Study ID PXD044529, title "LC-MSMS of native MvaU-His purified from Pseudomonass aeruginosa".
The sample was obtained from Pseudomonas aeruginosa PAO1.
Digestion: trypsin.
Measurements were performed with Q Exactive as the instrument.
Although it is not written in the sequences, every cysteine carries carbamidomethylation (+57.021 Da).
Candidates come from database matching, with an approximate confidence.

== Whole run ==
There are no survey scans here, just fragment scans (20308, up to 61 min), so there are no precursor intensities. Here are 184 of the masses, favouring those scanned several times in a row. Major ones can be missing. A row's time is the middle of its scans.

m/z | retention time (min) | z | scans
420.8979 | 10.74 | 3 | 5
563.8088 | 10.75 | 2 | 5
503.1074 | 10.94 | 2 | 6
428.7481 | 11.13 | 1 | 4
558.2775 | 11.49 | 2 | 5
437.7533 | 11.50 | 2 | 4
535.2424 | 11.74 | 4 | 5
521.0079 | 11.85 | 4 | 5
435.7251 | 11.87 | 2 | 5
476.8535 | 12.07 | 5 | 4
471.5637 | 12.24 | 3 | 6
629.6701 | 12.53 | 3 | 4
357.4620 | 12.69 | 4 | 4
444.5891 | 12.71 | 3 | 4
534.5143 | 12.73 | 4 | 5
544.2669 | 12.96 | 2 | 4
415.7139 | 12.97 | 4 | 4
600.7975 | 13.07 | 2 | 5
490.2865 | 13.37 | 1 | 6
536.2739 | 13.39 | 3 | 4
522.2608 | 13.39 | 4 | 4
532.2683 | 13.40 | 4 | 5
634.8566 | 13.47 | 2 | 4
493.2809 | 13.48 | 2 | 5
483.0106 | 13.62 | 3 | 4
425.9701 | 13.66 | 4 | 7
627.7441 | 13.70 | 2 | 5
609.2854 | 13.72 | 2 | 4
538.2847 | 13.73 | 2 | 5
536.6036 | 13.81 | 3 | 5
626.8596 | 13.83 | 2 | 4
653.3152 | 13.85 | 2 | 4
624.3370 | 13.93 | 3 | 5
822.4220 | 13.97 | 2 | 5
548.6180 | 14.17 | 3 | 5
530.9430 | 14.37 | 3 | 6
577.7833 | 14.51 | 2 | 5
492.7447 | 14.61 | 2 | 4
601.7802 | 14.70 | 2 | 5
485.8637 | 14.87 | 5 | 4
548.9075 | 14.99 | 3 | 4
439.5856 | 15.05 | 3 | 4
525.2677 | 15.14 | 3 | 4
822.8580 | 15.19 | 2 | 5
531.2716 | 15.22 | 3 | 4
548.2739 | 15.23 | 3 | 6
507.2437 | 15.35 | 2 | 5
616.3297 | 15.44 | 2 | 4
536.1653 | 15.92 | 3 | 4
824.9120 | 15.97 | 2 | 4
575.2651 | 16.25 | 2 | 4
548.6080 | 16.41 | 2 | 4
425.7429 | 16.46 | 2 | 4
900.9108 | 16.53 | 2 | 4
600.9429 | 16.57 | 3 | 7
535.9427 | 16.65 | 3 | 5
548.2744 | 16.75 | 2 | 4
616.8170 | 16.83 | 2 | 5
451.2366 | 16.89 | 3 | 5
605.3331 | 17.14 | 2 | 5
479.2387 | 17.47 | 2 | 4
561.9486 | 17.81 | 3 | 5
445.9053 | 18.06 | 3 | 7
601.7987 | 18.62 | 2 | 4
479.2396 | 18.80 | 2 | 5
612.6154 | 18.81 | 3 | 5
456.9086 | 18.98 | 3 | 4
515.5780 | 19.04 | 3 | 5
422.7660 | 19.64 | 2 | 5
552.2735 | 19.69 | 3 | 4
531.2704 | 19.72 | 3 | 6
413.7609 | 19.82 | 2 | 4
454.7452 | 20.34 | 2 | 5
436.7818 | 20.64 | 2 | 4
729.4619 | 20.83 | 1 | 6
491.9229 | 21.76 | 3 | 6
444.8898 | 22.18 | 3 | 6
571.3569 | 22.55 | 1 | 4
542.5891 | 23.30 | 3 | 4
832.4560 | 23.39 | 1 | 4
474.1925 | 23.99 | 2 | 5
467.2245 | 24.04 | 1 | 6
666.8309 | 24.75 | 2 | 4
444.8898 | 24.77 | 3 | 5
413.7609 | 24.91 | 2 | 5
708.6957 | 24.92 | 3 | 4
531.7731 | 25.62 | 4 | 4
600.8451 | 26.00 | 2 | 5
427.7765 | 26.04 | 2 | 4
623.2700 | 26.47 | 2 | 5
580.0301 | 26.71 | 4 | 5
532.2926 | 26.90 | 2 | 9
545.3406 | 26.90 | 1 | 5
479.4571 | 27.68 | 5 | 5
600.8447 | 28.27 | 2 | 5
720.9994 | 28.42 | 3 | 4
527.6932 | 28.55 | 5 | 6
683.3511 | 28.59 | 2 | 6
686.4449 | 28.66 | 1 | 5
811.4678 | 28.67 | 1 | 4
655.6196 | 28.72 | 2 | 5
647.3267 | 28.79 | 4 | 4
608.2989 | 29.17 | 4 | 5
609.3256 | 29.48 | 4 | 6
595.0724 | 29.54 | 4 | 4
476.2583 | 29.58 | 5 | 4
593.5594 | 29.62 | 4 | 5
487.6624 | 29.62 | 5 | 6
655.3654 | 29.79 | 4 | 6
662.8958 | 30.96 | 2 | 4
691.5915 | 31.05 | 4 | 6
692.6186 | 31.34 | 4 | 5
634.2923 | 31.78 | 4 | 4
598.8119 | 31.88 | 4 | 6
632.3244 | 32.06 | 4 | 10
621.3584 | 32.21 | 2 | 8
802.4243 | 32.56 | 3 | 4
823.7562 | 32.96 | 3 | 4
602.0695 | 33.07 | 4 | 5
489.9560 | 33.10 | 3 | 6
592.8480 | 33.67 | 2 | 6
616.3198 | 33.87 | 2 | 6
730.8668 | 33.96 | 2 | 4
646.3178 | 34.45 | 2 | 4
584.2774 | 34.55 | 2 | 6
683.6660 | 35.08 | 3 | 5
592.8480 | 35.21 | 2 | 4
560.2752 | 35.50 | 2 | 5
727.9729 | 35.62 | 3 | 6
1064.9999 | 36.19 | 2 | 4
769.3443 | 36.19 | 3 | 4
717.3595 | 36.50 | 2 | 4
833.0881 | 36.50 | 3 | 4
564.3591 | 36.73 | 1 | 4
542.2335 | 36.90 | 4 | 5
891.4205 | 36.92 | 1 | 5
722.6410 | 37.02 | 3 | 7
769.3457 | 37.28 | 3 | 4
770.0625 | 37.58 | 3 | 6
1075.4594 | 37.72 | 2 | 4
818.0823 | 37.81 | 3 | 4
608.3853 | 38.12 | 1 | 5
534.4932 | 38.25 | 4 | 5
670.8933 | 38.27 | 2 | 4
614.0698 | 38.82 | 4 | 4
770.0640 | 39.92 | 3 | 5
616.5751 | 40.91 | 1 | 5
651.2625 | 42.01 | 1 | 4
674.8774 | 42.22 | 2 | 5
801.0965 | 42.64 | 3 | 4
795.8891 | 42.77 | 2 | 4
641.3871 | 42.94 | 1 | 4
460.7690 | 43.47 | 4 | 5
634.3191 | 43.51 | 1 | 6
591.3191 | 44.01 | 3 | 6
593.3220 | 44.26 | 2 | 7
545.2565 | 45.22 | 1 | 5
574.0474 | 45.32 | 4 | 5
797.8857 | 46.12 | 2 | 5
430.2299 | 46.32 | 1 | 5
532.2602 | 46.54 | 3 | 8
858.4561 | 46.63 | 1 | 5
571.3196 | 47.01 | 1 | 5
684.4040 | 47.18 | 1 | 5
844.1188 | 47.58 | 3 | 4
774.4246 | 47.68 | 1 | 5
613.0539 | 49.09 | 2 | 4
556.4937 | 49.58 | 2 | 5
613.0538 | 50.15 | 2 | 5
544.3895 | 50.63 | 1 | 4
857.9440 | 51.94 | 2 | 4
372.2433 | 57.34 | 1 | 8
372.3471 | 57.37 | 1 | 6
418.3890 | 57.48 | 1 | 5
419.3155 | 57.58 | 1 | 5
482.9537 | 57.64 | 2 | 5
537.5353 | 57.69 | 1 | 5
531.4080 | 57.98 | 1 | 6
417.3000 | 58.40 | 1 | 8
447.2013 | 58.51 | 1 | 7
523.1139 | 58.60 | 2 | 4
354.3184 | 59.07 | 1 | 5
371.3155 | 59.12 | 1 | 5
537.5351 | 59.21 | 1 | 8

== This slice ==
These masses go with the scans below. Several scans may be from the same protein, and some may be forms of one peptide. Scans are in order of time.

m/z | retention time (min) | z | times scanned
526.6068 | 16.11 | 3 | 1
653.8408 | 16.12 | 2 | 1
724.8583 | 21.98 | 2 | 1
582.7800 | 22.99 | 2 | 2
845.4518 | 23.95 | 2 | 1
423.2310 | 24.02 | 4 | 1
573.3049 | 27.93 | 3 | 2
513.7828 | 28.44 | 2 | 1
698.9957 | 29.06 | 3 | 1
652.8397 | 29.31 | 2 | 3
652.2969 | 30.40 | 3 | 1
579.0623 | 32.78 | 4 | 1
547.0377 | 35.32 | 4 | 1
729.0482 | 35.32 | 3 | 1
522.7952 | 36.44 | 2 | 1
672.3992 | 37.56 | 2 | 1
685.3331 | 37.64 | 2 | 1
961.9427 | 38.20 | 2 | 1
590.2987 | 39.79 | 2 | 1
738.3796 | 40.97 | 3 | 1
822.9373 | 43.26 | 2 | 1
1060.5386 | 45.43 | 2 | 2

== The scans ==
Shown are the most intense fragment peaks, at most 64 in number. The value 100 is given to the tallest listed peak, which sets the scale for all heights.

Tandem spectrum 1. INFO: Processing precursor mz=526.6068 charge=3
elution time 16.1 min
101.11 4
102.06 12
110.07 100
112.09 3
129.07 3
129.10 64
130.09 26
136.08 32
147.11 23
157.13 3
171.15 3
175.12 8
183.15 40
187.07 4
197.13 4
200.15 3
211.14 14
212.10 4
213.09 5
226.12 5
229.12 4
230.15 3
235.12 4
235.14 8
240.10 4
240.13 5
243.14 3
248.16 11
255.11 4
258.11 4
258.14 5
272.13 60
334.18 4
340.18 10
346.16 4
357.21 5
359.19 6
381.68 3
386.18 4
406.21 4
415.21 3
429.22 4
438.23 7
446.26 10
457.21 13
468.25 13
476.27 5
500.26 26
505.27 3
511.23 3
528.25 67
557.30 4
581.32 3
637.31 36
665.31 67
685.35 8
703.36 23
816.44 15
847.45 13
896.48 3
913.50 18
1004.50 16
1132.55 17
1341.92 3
First choice: RN(deam)NAAHPIEQIGEK
Confidence: firm, 98%
Lower-ranked matches: none in contention
Source protein: Ketol-acid reductoisomerase (NADP(+)) (ilvC, Q9HVA2)
Fragment assignments:
* 147.11 = y1
* 446.26 = y4
* 703.36 = y6
* 816.44 = y7
* 913.50 = y8
* 272.13 = b2
* 386.18 = b3
* 528.25 = b5
* 665.31 = b6
* 381.68 = b7²⁺
* 438.23 = b8²⁺
* 1004.50 = b9
* 1132.55 = b10
* 129.10 = y1-H2O
* 130.09 = y1-NH3
* 258.14 = y2-H2O
* 557.30 = y5-NH3
* 685.35 = y6-H2O
* 255.11 = b2-NH3
* 511.23 = b5-NH3
* 429.22 = b8-H2O²⁺
* 500.26 = a5
* 637.31 = a6
* 183.15 = int. PI-CO
* 187.07 = int. GE
* 211.14 = int. PI
* 235.12 = int. HP
* 240.10 = int. EQ-H2O
* 258.11 = int. EQ
* 340.18 = int. PIE
* 468.25 = int. PIEQ
* 581.32 = int. PIEQI
* 101.11 = immonium K
* 102.06 = immonium E
* 110.07 = immonium H
* 112.09 = immonium R-NH3

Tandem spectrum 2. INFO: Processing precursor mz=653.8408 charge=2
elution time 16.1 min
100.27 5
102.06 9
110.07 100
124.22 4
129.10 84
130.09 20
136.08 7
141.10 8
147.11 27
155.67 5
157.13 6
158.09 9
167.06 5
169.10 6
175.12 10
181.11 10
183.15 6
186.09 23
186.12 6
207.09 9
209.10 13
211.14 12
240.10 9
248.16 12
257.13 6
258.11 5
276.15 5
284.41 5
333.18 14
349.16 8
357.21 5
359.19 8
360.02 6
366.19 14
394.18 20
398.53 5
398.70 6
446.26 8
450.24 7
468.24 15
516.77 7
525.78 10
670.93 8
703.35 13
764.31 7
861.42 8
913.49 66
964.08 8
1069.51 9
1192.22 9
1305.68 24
Relative to scan 1, this peptide measures about 271.13 Da lighter. Recurring here: scan 1's y1, y4, y6 and y8. Moved by the same mass: scan 1's b5 to 257.13 (b3 here), b6 to 394.18 (b4 here), b10 to 861.42 (b8 here).
First choice: NAAHPIEQIGEK
Confidence: firm, 99%
Lower-ranked matches: none in contention
Source protein: Ketol-acid reductoisomerase (NADP(+)) (ilvC, Q9HVA2)
Fragment assignments:
* 147.11 = y1
* 276.15 = y2
* 333.18 = y3
* 446.26 = y4
* 703.35 = y6
* 913.49 = y8
* 525.78 = y9²⁺
* 186.09 = b2
* 257.13 = b3
* 394.18 = b4
* 861.42 = b8
* 129.10 = y1-H2O
* 130.09 = y1-NH3
* 516.77 = y9-H2O²⁺
* 240.10 = b3-NH3
* 158.09 = a2
* 366.19 = a4
* 181.11 = int. AH-CO
* 183.15 = int. PI-CO
* 209.10 = int. AH
* 211.14 = int. PI
* 258.11 = int. EQ
* 468.24 = int. PIEQ
* 102.06 = immonium E
* 110.07 = immonium H

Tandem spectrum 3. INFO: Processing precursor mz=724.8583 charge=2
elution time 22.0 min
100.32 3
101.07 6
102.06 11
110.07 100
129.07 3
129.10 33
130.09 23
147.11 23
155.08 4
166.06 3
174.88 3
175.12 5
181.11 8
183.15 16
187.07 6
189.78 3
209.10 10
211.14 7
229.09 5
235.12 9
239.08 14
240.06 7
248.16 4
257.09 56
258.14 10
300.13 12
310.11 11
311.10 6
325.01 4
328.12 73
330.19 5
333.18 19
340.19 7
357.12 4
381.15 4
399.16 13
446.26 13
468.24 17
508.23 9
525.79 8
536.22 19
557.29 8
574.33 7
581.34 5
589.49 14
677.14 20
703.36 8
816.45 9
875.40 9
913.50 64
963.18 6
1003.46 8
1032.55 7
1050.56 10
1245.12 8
Compared with scan 2, the neutral mass is about 142.04 Da heavier. Shared peaks include that scan's y1, y3, y4, y6, y8 and y9²⁺. Shifted by that mass: scan 2's b2 to 328.12 (b3 here), b3 to 399.16 (b4 here), b4 to 536.22 (b5 here), b8 to 1003.46 (b9 here).
First choice: (fo)-NNAAHPIEQIGEK
Confidence: good, 85%
Lower-ranked matches: none in contention
Source protein: Ketol-acid reductoisomerase (NADP(+)) (ilvC, Q9HVA2)
Fragment assignments:
* 147.11 = y1
* 333.18 = y3
* 446.26 = y4
* 574.33 = y5
* 703.36 = y6
* 816.45 = y7
* 913.50 = y8
* 1050.56 = y9
* 525.79 = y9²⁺
* 257.09 = b2
* 328.12 = b3
* 399.16 = b4
* 536.22 = b5
* 875.40 = b8
* 1003.46 = b9
* 129.10 = y1-H2O
* 130.09 = y1-NH3
* 258.14 = y2-H2O
* 557.29 = y5-NH3
* 1032.55 = y9-H2O
* 239.08 = b2-H2O
* 240.06 = b2-NH3
* 310.11 = b3-H2O
* 311.10 = b3-NH3
* 381.15 = b4-H2O
* 229.09 = a2
* 300.13 = a3
* 508.23 = a5
* 181.11 = int. AH-CO
* 183.15 = int. PI-CO
* 187.07 = int. GE
* 209.10 = int. AH
* 211.14 = int. PI
* 235.12 = int. HP
* 340.19 = int. PIE
* 468.24 = int. PIEQ
* 101.07 = immonium Q
* 102.06 = immonium E
* 110.07 = immonium H

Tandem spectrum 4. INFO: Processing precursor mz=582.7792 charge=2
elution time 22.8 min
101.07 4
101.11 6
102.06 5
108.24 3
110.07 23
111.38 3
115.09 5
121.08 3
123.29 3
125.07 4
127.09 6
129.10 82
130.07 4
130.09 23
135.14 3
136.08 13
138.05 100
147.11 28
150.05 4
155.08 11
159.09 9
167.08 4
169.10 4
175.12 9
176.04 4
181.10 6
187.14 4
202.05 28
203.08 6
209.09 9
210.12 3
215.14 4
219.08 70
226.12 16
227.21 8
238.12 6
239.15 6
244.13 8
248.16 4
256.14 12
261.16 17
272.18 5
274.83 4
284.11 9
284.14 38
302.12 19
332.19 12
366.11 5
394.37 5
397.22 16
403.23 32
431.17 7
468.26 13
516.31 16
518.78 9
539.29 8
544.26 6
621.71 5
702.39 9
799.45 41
First choice: AM(ox)M(ox)PWIAANK
Confidence: firm, 99%
Lower-ranked matches: none in contention
Source protein: Ketol-acid reductoisomerase (NADP(+)) (ilvC, Q9HVA2)
Fragment assignments:
* 147.11 = y1
* 261.16 = y2
* 332.19 = y3
* 403.23 = y4
* 516.31 = y5
* 702.39 = y6
* 799.45 = y7
* 219.08 = b2
* 366.11 = b3
* 129.10 = y1-H2O
* 130.09 = y1-NH3
* 244.13 = y2-NH3
* 155.08 = b2-CH4SO
* 302.12 = b3-CH4SO
* 397.22 = int. PWI
* 431.17 = int. M(ox)PW
* 468.26 = int. PWIA
* 544.26 = int. M(ox)PWI
* 101.11 = immonium K
* 159.09 = immonium W

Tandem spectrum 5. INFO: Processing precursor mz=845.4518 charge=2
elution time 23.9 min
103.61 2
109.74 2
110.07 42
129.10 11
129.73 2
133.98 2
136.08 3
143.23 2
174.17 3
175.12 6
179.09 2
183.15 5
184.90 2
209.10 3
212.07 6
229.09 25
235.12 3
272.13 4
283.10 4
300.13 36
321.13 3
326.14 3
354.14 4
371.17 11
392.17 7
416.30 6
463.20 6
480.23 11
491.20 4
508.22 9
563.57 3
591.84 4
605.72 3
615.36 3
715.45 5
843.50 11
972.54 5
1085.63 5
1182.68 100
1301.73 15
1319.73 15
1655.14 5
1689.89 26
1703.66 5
First choice: NNAAHPIEQIGEKLR
Confidence: firm, 99%
Lower-ranked matches: none in contention
Source protein: Ketol-acid reductoisomerase (NADP(+)) (ilvC, Q9HVA2)
Fragment assignments:
* 175.12 = y1
* 416.30 = y3
* 715.45 = y6
* 843.50 = y7
* 972.54 = y8
* 1085.63 = y9
* 1182.68 = y10
* 591.84 = y10²⁺
* 1319.73 = y11
* 229.09 = b2
* 300.13 = b3
* 371.17 = b4
* 508.22 = b5
* 1301.73 = y11-H2O
* 212.07 = b2-NH3
* 283.10 = b3-NH3
* 354.14 = b4-NH3
* 491.20 = b5-NH3
* 272.13 = a3
* 480.23 = a5
* 1689.89 = precursor
* 209.10 = int. AH
* 235.12 = int. HP
* 110.07 = immonium H

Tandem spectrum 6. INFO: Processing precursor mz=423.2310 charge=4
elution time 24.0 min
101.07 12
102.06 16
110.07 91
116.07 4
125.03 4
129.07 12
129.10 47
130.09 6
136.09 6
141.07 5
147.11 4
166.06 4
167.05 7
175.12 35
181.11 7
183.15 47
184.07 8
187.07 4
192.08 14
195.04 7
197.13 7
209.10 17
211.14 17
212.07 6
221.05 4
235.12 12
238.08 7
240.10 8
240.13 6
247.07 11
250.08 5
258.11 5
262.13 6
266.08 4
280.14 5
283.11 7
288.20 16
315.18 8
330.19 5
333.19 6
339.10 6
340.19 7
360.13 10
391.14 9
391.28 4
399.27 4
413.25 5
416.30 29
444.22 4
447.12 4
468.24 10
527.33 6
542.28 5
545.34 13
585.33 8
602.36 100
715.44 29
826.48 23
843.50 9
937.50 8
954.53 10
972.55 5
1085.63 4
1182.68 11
Same neutral mass as scan 5, at another charge and at about the same time. Shared peaks include scan 5's y1, y3, y6, y7, y8, y9 and y10.
First choice: NNAAHPIEQIGEKLR
Confidence: firm, 99%
Lower-ranked matches: none in contention
Source protein: Ketol-acid reductoisomerase (NADP(+)) (ilvC, Q9HVA2)
Fragment assignments:
* 175.12 = y1
* 288.20 = y2
* 416.30 = y3
* 545.34 = y4
* 602.36 = y5
* 715.44 = y6
* 843.50 = y7
* 972.55 = y8
* 1085.63 = y9
* 1182.68 = y10
* 468.24 = b13³⁺
* 399.27 = y3-NH3
* 527.33 = y4-H2O
* 585.33 = y5-NH3
* 826.48 = y7-NH3
* 413.25 = y7-H2O²⁺
* 954.53 = y8-H2O
* 212.07 = b2-NH3
* 181.11 = int. AH-CO
* 183.15 = int. PI-CO
* 187.07 = int. GE
* 209.10 = int. AH
* 211.14 = int. PI
* 235.12 = int. HP
* 240.10 = int. EQ-H2O
* 258.11 = int. EQ
* 280.14 = int. AAH
* 340.19 = int. PIE
* 101.07 = immonium Q
* 102.06 = immonium E
* 110.07 = immonium H

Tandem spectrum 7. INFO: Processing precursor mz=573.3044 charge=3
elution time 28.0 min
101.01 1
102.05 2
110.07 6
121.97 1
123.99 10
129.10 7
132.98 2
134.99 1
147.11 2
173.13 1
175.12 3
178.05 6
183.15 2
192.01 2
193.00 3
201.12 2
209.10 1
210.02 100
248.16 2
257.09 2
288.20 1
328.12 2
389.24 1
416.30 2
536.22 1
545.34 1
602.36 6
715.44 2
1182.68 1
Compared with scan 6, this peptide measures about 28.00 Da heavier. Shared peaks include scan 6's y1, y2, y3, y4, y5, y6 and y10.
First choice: (fo)-NNAAHPIEQIGEKLR
Confidence: fair, 75%
Lower-ranked matches: none in contention
Source protein: Ketol-acid reductoisomerase (NADP(+)) (ilvC, Q9HVA2), if the peptide is right
Fragment assignments:
* 175.12 = y1
* 288.20 = y2
* 416.30 = y3
* 545.34 = y4
* 602.36 = y5
* 715.44 = y6
* 1182.68 = y10
* 257.09 = b2
* 328.12 = b3
* 536.22 = b5
* 102.05 = immonium E
* 110.07 = immonium H

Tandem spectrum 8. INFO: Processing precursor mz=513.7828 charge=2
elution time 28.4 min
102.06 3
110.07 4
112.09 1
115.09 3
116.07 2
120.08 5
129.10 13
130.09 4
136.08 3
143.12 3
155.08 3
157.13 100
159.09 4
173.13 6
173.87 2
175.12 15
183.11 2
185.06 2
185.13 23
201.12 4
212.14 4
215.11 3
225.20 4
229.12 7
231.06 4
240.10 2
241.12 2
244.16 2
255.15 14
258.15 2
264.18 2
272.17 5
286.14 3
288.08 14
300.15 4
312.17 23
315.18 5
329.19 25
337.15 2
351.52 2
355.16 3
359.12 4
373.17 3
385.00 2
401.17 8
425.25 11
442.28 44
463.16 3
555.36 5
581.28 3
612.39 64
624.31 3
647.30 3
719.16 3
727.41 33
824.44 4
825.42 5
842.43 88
First choice: ALDDGIIGPR
Confidence: firm, 99%
Lower-ranked matches: none in contention
Source protein: Phosphatase NudJ (nudJ, Q9I0L3)
Fragment assignments:
* 175.12 = y1
* 272.17 = y2
* 329.19 = y3
* 442.28 = y4
* 555.36 = y5
* 612.39 = y6
* 727.41 = y7
* 842.43 = y8
* 185.13 = b2
* 300.15 = b3
* 255.15 = y2-NH3
* 312.17 = y3-NH3
* 425.25 = y4-NH3
* 825.42 = y8-NH3
* 157.13 = a2
* 155.08 = int. GP
* 201.12 = int. LD-CO
* 229.12 = int. LD
* 231.06 = int. DD
* 286.14 = int. DGI
* 288.08 = int. DDG
* 401.17 = int. LDDG
* 112.09 = immonium R-NH3

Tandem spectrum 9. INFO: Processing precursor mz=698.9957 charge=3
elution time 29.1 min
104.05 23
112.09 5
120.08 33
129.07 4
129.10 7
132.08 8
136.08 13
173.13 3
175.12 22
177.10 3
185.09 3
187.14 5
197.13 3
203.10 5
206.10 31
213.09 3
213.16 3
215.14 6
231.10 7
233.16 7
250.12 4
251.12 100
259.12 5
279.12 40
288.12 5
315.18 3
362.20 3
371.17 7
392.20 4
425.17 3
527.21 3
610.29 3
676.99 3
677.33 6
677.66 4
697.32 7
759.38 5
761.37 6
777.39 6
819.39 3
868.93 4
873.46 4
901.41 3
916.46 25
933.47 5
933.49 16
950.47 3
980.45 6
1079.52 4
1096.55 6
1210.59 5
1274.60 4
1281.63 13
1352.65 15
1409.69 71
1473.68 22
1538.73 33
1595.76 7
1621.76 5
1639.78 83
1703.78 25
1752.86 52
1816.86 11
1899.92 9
First choice: MFITEGAANYPSM(ox)TAYRR
Confidence: good, 90%
Lower-ranked matches: none in contention
Source protein: Ketol-acid reductoisomerase (NADP(+)) (ilvC, Q9HVA2)
Fragment assignments:
* 175.12 = y1
* 1274.60 = y10
* 1473.68 = y13
* 1703.78 = y15
* 1816.86 = y16
* 279.12 = b2
* 392.20 = b3
* 933.49 = y8-CH4SO
* 980.45 = y8-NH3
* 1096.55 = y9-CH4SO
* 1210.59 = y10-CH4SO
* 1281.63 = y11-CH4SO
* 1409.69 = y13-CH4SO
* 1538.73 = y14-CH4SO
* 1639.78 = y15-CH4SO
* 1752.86 = y16-CH4SO
* 1899.92 = y17-CH4SO
* 251.12 = a2
* 288.12 = int. TEG
* 104.05 = immonium M
* 112.09 = immonium R-NH3
* 120.08 = immonium F
* 136.08 = immonium Y

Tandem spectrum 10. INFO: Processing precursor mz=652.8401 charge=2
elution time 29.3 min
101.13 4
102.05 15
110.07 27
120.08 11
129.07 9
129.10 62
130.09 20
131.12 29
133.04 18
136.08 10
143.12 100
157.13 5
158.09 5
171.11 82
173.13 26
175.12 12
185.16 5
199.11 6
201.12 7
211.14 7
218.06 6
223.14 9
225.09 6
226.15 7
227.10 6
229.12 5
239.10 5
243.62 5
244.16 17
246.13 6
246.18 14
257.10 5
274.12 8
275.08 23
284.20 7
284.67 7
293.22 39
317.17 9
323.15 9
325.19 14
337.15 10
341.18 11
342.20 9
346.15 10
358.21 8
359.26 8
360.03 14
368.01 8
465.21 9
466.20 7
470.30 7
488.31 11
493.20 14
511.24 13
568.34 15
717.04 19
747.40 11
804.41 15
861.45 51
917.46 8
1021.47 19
First choice: AVLCGGCVELVK
Confidence: firm, 99%
Lower-ranked matches: none in contention
Source protein: Ketol-acid reductoisomerase (NADP(+)) (ilvC, Q9HVA2)
Fragment assignments:
* 246.18 = y2
* 359.26 = y3
* 488.31 = y4
* 747.40 = y6
* 861.45 = y8
* 1021.47 = y9
* 511.24 = y9²⁺
* 171.11 = b2
* 284.20 = b3
* 129.10 = y1-H2O
* 130.09 = y1-NH3
* 470.30 = y4-H2O
* 143.12 = a2
* 275.08 = int. CGG
* 102.05 = immonium E
* 133.04 = immonium C(cam)

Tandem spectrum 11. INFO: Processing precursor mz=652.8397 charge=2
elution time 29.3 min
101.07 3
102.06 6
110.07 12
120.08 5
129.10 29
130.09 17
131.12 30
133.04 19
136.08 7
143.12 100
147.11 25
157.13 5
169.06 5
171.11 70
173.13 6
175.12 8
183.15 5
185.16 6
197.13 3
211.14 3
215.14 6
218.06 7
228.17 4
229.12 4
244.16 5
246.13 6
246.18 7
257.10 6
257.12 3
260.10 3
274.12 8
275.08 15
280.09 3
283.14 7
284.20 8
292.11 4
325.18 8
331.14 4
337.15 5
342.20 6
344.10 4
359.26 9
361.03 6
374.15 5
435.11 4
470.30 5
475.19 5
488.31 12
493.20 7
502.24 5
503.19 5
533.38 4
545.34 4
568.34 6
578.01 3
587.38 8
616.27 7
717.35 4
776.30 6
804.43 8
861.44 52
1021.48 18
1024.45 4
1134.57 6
Same precursor as scan 10 and at about the same time. Shared peaks include scan 10's b2, b3, y2, y3, y4, y8 and y9.
First choice: AVLCGGCVELVK
Confidence: firm, 99%
Lower-ranked matches: none in contention
Source protein: Ketol-acid reductoisomerase (NADP(+)) (ilvC, Q9HVA2)
Fragment assignments:
* 147.11 = y1
* 246.18 = y2
* 359.26 = y3
* 488.31 = y4
* 587.38 = y5
* 804.43 = y7
* 861.44 = y8
* 1021.48 = y9
* 1134.57 = y10
* 171.11 = b2
* 284.20 = b3
* 129.10 = y1-H2O
* 130.09 = y1-NH3
* 228.17 = y2-H2O
* 470.30 = y4-H2O
* 502.24 = y9-H2O²⁺
* 143.12 = a2
* 218.06 = int. CG
* 229.12 = int. VE
* 246.13 = int. LC-CO
* 260.10 = int. CV
* 274.12 = int. LC
* 275.08 = int. CGG
* 331.14 = int. LCG
* 342.20 = int. VEL
* 374.15 = int. GGCV
* 435.11 = int. CGGC
* 102.06 = immonium E
* 133.04 = immonium C(cam)

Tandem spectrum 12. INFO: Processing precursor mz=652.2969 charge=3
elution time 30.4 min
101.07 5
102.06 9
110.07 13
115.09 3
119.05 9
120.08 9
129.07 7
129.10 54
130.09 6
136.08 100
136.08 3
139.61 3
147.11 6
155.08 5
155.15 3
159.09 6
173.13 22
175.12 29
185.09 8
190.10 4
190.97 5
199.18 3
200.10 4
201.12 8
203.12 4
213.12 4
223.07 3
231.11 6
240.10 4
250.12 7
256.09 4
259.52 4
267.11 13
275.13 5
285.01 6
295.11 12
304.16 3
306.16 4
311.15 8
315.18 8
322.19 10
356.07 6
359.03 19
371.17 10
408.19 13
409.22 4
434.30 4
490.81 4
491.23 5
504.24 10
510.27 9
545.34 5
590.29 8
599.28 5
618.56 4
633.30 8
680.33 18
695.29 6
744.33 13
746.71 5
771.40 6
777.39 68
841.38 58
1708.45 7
First choice: M(ox)FITEGAANYPSM(ox)TAYR
Confidence: good, 90%
Lower-ranked matches: none in contention
Source protein: Ketol-acid reductoisomerase (NADP(+)) (ilvC, Q9HVA2)
Fragment assignments:
* 175.12 = y1
* 409.22 = y3
* 510.27 = y4
* 744.33 = y6
* 841.38 = y7
* 295.11 = b2
* 408.19 = b3
* 680.33 = y6-CH4SO
* 777.39 = y7-CH4SO
* 231.11 = b2-CH4SO
* 491.23 = b4-H2O
* 267.11 = a2
* 200.10 = int. GAA
* 102.06 = immonium E
* 120.08 = immonium F
* 136.08 = immonium Y

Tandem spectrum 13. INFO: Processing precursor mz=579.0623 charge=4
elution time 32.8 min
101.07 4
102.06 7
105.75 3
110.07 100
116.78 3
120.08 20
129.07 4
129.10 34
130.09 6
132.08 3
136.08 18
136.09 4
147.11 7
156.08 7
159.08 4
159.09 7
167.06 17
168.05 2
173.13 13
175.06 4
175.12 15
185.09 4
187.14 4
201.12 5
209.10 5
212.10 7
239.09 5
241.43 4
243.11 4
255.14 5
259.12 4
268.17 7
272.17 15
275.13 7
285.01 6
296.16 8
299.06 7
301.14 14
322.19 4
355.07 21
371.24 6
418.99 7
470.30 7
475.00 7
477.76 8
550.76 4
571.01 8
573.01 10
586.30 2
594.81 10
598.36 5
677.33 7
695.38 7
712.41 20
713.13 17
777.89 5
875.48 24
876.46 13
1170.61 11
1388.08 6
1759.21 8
First choice: KGATLAFAHGFSIHYNQVVPR
Confidence: good, 90%
Lower-ranked matches: none in contention
Source protein: Ketol-acid reductoisomerase (NADP(+)) (ilvC, Q9HVA2)
Fragment assignments:
* 175.12 = y1
* 272.17 = y2
* 371.24 = y3
* 470.30 = y4
* 598.36 = y5
* 712.41 = y6
* 875.48 = y7
* 477.76 = b10²⁺
* 594.81 = b12²⁺
* 255.14 = y2-NH3
* 695.38 = y6-NH3
* 120.08 = b3-H2O²⁺
* 1170.61 = b12-H2O
* 586.30 = b12-NH3²⁺
* 129.07 = int. GA
* 173.13 = int. SI-CO
* 201.12 = int. SI
* 209.10 = int. AH
* 243.11 = int. NQ
* 101.07 = immonium Q
* 110.07 = immonium H
* 136.08 = immonium Y

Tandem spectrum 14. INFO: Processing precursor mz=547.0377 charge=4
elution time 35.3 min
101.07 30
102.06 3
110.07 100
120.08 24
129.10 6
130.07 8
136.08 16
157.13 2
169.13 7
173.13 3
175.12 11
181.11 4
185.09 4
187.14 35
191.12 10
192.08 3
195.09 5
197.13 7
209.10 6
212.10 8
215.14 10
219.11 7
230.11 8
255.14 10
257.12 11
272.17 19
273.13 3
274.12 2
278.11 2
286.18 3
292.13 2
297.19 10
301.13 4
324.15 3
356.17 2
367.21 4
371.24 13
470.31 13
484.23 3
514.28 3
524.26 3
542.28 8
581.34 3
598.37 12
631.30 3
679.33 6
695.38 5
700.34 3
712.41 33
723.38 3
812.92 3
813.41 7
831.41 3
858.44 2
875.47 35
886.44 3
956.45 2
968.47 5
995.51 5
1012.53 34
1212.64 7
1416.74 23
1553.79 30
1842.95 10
Relative to scan 13, this peptide measures about 128.10 Da lighter. The peaks in common include scan 13's y1, y2, y3, y4, y5, y6 and y7.
First choice: GATLAFAHGFSIHYNQVVPR
Confidence: firm, 99%
Lower-ranked matches: none in contention
Source protein: Ketol-acid reductoisomerase (NADP(+)) (ilvC, Q9HVA2)
Fragment assignments:
* 175.12 = y1
* 272.17 = y2
* 371.24 = y3
* 470.31 = y4
* 598.37 = y5
* 712.41 = y6
* 875.47 = y7
* 1012.53 = y8
* 1212.64 = y10
* 1416.74 = y12
* 1553.79 = y13
* 812.92 = y14²⁺
* 542.28 = y14³⁺
* 1842.95 = y16
* 230.11 = b3
* 255.14 = y2-NH3
* 581.34 = y5-NH3
* 695.38 = y6-NH3
* 858.44 = y7-NH3
* 995.51 = y8-NH3
* 212.10 = b3-H2O
* 101.07 = a2
* 169.13 = int. VP-CO
* 181.11 = int. AH-CO
* 187.14 = int. TL-CO
* 191.12 = int. AF-CO
* 195.09 = int. HG
* 197.13 = int. VP
* 209.10 = int. AH
* 215.14 = int. TL
* 219.11 = int. AF
* 273.13 = int. HY-CO
* 274.12 = int. GFS-H2O
* 278.11 = int. YN
* 286.18 = int. ATL
* 292.13 = int. GFS
* 301.13 = int. HY
* 356.17 = int. FAH
* 110.07 = immonium H
* 120.08 = immonium F
* 136.08 = immonium Y

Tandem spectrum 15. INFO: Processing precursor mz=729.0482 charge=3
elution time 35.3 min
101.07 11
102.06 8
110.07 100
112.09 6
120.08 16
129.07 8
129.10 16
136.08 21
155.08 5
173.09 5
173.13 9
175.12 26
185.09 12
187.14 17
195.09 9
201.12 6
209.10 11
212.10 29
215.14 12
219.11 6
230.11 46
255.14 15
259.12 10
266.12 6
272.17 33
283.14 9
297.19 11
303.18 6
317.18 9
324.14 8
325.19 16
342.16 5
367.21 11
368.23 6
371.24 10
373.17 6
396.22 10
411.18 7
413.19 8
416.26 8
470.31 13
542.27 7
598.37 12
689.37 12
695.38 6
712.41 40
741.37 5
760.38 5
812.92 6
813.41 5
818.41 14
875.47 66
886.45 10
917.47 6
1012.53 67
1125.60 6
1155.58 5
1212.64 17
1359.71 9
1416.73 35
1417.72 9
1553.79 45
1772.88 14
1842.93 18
The same neutral mass as scan 14, at another charge and at about the same time. Shared peaks include that scan's y6, y7, y8, y10, y12, y13, y14²⁺ and y16.
First choice: GATLAFAHGFSIHYNQVVPR
Confidence: firm, 99%
Lower-ranked matches: none in contention
Source protein: Ketol-acid reductoisomerase (NADP(+)) (ilvC, Q9HVA2)
Fragment assignments:
* 175.12 = y1
* 272.17 = y2
* 371.24 = y3
* 470.31 = y4
* 598.37 = y5
* 712.41 = y6
* 875.47 = y7
* 1012.53 = y8
* 1125.60 = y9
* 1212.64 = y10
* 1359.71 = y11
* 1416.73 = y12
* 1553.79 = y13
* 812.92 = y14²⁺
* 886.45 = y15²⁺
* 1842.93 = y16
* 129.07 = b2
* 230.11 = b3
* 255.14 = y2-NH3
* 695.38 = y6-NH3
* 212.10 = b3-H2O
* 325.19 = b4-H2O
* 396.22 = b5-H2O
* 1155.58 = b12-H2O
* 155.08 = int. AT-H2O
* 173.09 = int. AT
* 173.13 = int. SI-CO
* 187.14 = int. TL-CO
* 195.09 = int. HG
* 201.12 = int. SI
* 209.10 = int. AH
* 215.14 = int. TL
* 219.11 = int. AF
* 266.12 = int. AHG
* 342.16 = int. HGF
* 413.19 = int. FAHG
* 110.07 = immonium H
* 112.09 = immonium R-NH3
* 120.08 = immonium F
* 136.08 = immonium Y

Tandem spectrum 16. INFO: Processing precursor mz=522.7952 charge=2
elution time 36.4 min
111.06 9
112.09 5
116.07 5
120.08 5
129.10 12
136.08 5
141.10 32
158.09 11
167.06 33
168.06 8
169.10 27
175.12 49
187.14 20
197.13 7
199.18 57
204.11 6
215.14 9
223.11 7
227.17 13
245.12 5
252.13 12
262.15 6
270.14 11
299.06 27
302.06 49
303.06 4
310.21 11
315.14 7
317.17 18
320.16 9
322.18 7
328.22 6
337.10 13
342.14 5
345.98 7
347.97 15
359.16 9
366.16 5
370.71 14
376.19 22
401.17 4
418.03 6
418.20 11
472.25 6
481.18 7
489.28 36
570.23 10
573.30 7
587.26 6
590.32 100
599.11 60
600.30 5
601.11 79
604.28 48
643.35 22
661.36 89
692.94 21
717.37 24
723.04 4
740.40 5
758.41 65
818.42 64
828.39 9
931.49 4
First choice: LLTLWQDR
Confidence: firm, 99%
Lower-ranked matches: none in contention
Source protein: Uncharacterized HTH-type transcriptional regulator PA4778 (PA4778, Q9HV30)
Fragment assignments:
* 175.12 = y1
* 418.20 = y3
* 604.28 = y4
* 717.37 = y5
* 818.42 = y6
* 931.49 = y7
* 227.17 = b2
* 328.22 = b3
* 158.09 = y1-NH3
* 401.17 = y3-NH3
* 587.26 = y4-NH3
* 310.21 = b3-H2O
* 199.18 = a2
* 112.09 = immonium R-NH3

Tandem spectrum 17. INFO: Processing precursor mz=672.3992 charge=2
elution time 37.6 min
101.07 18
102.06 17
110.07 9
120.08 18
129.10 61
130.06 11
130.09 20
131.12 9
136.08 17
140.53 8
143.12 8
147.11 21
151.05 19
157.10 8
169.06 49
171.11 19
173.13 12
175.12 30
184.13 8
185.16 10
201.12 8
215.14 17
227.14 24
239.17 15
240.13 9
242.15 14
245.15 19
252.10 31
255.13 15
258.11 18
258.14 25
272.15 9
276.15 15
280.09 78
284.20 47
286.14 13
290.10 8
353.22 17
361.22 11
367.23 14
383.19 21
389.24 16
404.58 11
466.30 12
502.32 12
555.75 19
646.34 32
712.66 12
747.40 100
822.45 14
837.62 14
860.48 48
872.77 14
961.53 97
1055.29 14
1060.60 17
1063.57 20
First choice: LGLVTITGVEVSR
Confidence: firm, 99%
Lower-ranked matches: none in contention
Source protein: Ribosome-binding factor A (rbfA, Q9HV56)
Fragment assignments:
* 175.12 = y1
* 361.22 = y3
* 646.34 = y6
* 747.40 = y7
* 860.48 = y8
* 961.53 = y9
* 1060.60 = y10
* 171.11 = b2
* 284.20 = b3
* 466.30 = b5-H2O
* 143.12 = a2
* 240.13 = int. TGV-H2O
* 258.14 = int. TGV
* 102.06 = immonium E

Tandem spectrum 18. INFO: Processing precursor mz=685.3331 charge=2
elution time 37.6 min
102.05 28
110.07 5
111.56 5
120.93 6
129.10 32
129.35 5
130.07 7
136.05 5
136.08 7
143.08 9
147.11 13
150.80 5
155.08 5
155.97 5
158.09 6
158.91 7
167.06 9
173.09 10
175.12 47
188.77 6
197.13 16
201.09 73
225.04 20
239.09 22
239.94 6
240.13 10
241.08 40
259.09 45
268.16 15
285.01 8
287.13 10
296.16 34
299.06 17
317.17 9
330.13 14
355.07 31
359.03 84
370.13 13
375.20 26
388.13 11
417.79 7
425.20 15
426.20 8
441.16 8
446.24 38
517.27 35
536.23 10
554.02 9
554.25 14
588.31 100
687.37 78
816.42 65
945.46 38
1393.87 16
First choice: (pyro)-QLAEEEVAAAAER
Confidence: firm, 99%
Lower-ranked matches: none in contention
Source protein: Uncharacterized protein (PA4388, Q9HW16)
Fragment assignments:
* 175.12 = y1
* 375.20 = y3
* 446.24 = y4
* 517.27 = y5
* 588.31 = y6
* 687.37 = y7
* 816.42 = y8
* 945.46 = y9
* 296.16 = b3
* 425.20 = b4
* 554.25 = b5
* 158.09 = y1-NH3
* 287.13 = y2-NH3
* 536.23 = b5-H2O
* 197.13 = a2
* 268.16 = a3
* 143.08 = int. AA
* 173.09 = int. AE-CO
* 201.09 = int. AE
* 241.08 = int. EE-H2O
* 259.09 = int. EE
* 330.13 = int. AEE
* 370.13 = int. EEE-H2O
* 388.13 = int. EEE
* 102.05 = immonium E

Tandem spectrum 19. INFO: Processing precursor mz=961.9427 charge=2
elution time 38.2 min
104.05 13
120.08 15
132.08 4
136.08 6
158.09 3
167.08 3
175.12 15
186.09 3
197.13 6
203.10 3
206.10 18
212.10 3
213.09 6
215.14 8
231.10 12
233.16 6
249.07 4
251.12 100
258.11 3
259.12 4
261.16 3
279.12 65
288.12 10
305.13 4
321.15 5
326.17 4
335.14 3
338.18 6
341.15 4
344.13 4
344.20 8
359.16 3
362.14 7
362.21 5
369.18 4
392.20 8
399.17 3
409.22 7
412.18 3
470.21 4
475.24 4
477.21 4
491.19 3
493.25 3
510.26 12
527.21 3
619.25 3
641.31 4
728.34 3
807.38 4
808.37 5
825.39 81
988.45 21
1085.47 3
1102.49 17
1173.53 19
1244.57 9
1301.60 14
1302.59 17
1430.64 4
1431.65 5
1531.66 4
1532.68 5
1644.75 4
Compared with scan 12, this peptide measures about 32.00 Da lighter. Shared peaks include scan 12's y1, y3 and y4.
First choice: MFITEGAANYPSMTAYR
Confidence: firm, 99%
Lower-ranked matches: none in contention
Source protein: Ketol-acid reductoisomerase (NADP(+)) (ilvC, Q9HVA2)
Fragment assignments:
* 175.12 = y1
* 338.18 = y2
* 409.22 = y3
* 510.26 = y4
* 641.31 = y5
* 728.34 = y6
* 825.39 = y7
* 988.45 = y8
* 1102.49 = y9
* 1173.53 = y10
* 1244.57 = y11
* 1301.60 = y12
* 1430.64 = y13
* 1644.75 = y15
* 279.12 = b2
* 392.20 = b3
* 493.25 = b4
* 158.09 = y1-NH3
* 321.15 = y2-NH3
* 807.38 = y7-H2O
* 808.37 = y7-NH3
* 1085.47 = y9-NH3
* 475.24 = b4-H2O
* 251.12 = a2
* 186.09 = int. AN
* 197.13 = int. IT-H2O
* 203.10 = int. TE-CO
* 213.09 = int. TE-H2O
* 215.14 = int. IT
* 231.10 = int. TE
* 233.16 = int. FI-CO
* 258.11 = int. EGA
* 261.16 = int. FI
* 288.12 = int. TEG
* 344.20 = int. FIT-H2O
* 359.16 = int. TEGA
* 362.21 = int. FIT
* 104.05 = immonium M
* 120.08 = immonium F
* 136.08 = immonium Y
* 1302.59 = y12 iso1
* 1431.65 = y13 iso1

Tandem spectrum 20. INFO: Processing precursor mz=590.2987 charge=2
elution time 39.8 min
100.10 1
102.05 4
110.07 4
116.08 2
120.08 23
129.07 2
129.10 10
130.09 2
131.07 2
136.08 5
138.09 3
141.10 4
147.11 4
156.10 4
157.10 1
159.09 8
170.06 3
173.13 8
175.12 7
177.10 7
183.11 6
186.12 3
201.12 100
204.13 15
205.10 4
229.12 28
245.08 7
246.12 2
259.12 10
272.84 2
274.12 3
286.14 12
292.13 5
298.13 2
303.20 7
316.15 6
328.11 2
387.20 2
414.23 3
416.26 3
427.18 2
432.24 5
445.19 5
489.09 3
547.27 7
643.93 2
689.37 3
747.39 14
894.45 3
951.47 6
First choice: DLGFSLDEVGK
Confidence: firm, 99%
Lower-ranked matches: none in contention
Source protein: Uncharacterized HTH-type transcriptional regulator PA4778 (PA4778, Q9HV30)
Fragment assignments:
* 147.11 = y1
* 204.13 = y2
* 303.20 = y3
* 432.24 = y4
* 547.27 = y5
* 747.39 = y7
* 894.45 = y8
* 951.47 = y9
* 229.12 = b2
* 286.14 = b3
* 129.10 = y1-H2O
* 130.09 = y1-NH3
* 186.12 = y2-H2O
* 414.23 = y4-H2O
* 201.12 = a2
* 157.10 = int. VG
* 177.10 = int. GF-CO
* 205.10 = int. GF
* 245.08 = int. DE
* 274.12 = int. GFS-H2O
* 292.13 = int. GFS
* 316.15 = int. SLD
* 445.19 = int. SLDE
* 102.05 = immonium E
* 120.08 = immonium F

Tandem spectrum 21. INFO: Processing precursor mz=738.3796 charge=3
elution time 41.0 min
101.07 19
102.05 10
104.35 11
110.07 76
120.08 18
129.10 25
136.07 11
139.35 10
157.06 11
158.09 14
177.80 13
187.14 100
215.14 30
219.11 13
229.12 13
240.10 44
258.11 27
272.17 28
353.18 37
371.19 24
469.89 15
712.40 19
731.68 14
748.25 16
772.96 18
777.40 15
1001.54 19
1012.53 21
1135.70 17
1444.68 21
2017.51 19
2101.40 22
First choice: (fo)-GATLAFAHGFSIHYNQVVPR
Confidence: tentative, 40%
Lower-ranked matches: none in contention
Source protein: Ketol-acid reductoisomerase (NADP(+)) (ilvC, Q9HVA2), if the peptide is right
Fragment assignments:
* 272.17 = y2
* 712.40 = y6
* 1012.53 = y8
* 777.40 = y13²⁺
* 157.06 = b2
* 258.11 = b3
* 371.19 = b4
* 158.09 = y1-NH3
* 240.10 = b3-H2O
* 353.18 = b4-H2O
* 187.14 = int. TL-CO
* 215.14 = int. TL
* 219.11 = int. AF
* 101.07 = immonium Q
* 110.07 = immonium H
* 120.08 = immonium F
* 136.07 = immonium Y

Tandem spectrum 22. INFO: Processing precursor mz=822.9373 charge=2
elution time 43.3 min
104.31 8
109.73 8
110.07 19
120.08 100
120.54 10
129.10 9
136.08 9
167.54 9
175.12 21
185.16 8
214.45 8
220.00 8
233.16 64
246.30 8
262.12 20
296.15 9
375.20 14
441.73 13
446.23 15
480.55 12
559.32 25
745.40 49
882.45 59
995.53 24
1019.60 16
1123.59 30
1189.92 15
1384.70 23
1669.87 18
First choice: FIGGFGAIHWLAAER
Confidence: firm, 99%
Lower-ranked matches: none in contention
Source protein: Uncharacterized protein (PA4388, Q9HW16)
Fragment assignments:
* 175.12 = y1
* 446.23 = y4
* 559.32 = y5
* 745.40 = y6
* 882.45 = y7
* 441.73 = y7²⁺
* 995.53 = y8
* 1123.59 = y10
* 1384.70 = y13
* 375.20 = b4
* 233.16 = a2
* 262.12 = int. GGF
* 110.07 = immonium H
* 120.08 = immonium F

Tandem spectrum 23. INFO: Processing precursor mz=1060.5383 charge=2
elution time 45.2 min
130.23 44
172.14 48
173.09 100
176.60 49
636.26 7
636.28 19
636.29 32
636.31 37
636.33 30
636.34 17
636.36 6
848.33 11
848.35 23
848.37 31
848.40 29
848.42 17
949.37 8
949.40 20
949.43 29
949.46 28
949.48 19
First choice: TAVAAADVVM(ox)ILTPDEFQGR
Confidence: tentative, 60%
Lower-ranked matches: none in contention
Source protein: Ketol-acid reductoisomerase (NADP(+)) (ilvC, Q9HVA2), if the peptide is right
Fragment assignments:
* 636.31 = y5
* 848.40 = y7
* 949.43 = y8
* 173.09 = b2

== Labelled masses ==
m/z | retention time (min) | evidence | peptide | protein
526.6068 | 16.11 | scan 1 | RN(deam)NAAHPIEQIGEK | ilvC
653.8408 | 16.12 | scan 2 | NAAHPIEQIGEK | ilvC
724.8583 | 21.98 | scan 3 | (fo)-NNAAHPIEQIGEK | ilvC
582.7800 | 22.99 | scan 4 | AM(ox)M(ox)PWIAANK | ilvC
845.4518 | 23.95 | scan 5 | NNAAHPIEQIGEKLR | ilvC
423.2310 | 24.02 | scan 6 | NNAAHPIEQIGEKLR | ilvC
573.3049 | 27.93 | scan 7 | (fo)-NNAAHPIEQIGEKLR (uncertain) | ilvC, if the peptide is right
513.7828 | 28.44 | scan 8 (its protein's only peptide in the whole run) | ALDDGIIGPR | nudJ (rests on one peptide)
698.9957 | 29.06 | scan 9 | MFITEGAANYPSM(ox)TAYRR | ilvC
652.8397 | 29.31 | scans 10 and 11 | AVLCGGCVELVK | ilvC
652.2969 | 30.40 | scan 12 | M(ox)FITEGAANYPSM(ox)TAYR | ilvC
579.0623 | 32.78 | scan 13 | KGATLAFAHGFSIHYNQVVPR | ilvC
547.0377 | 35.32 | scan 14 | GATLAFAHGFSIHYNQVVPR | ilvC
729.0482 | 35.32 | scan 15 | GATLAFAHGFSIHYNQVVPR | ilvC
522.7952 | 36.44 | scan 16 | LLTLWQDR | PA4778
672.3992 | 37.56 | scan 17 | LGLVTITGVEVSR | rbfA
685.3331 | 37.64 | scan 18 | (pyro)-QLAEEEVAAAAER | Uncharacterized protein (Q9HW16)
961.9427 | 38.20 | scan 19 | MFITEGAANYPSMTAYR | ilvC
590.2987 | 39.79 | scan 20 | DLGFSLDEVGK | PA4778
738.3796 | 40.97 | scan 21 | (fo)-GATLAFAHGFSIHYNQVVPR (only a guess) | ilvC, if the peptide is right
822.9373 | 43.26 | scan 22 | FIGGFGAIHWLAAER | Uncharacterized protein (Q9HW16)
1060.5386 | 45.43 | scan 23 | TAVAAADVVM(ox)ILTPDEFQGR (uncertain) | ilvC, if the peptide is right

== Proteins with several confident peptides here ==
- Scans 1, 2, 3, 4, 5, 6, 9, 10, 11, 12, 13, 14, 15 and 19: 10 peptides of Ketol-acid reductoisomerase (NADP(+)) (ilvC, Q9HVA2). These scans cover residues 99-119, 196-207 and 289-331 of its 338 residues. Scans 7, 21 and 23 may belong here too.
- Scans 16 and 20: 2 peptides of Uncharacterized HTH-type transcriptional regulator PA4778 (PA4778, Q9HV30). These scans cover residues 55-73 of its 132 residues.
- Scans 18 and 22: 2 peptides of Uncharacterized protein (PA4388, Q9HW16). These scans cover residues 93-105 and 134-148 of its 244 residues.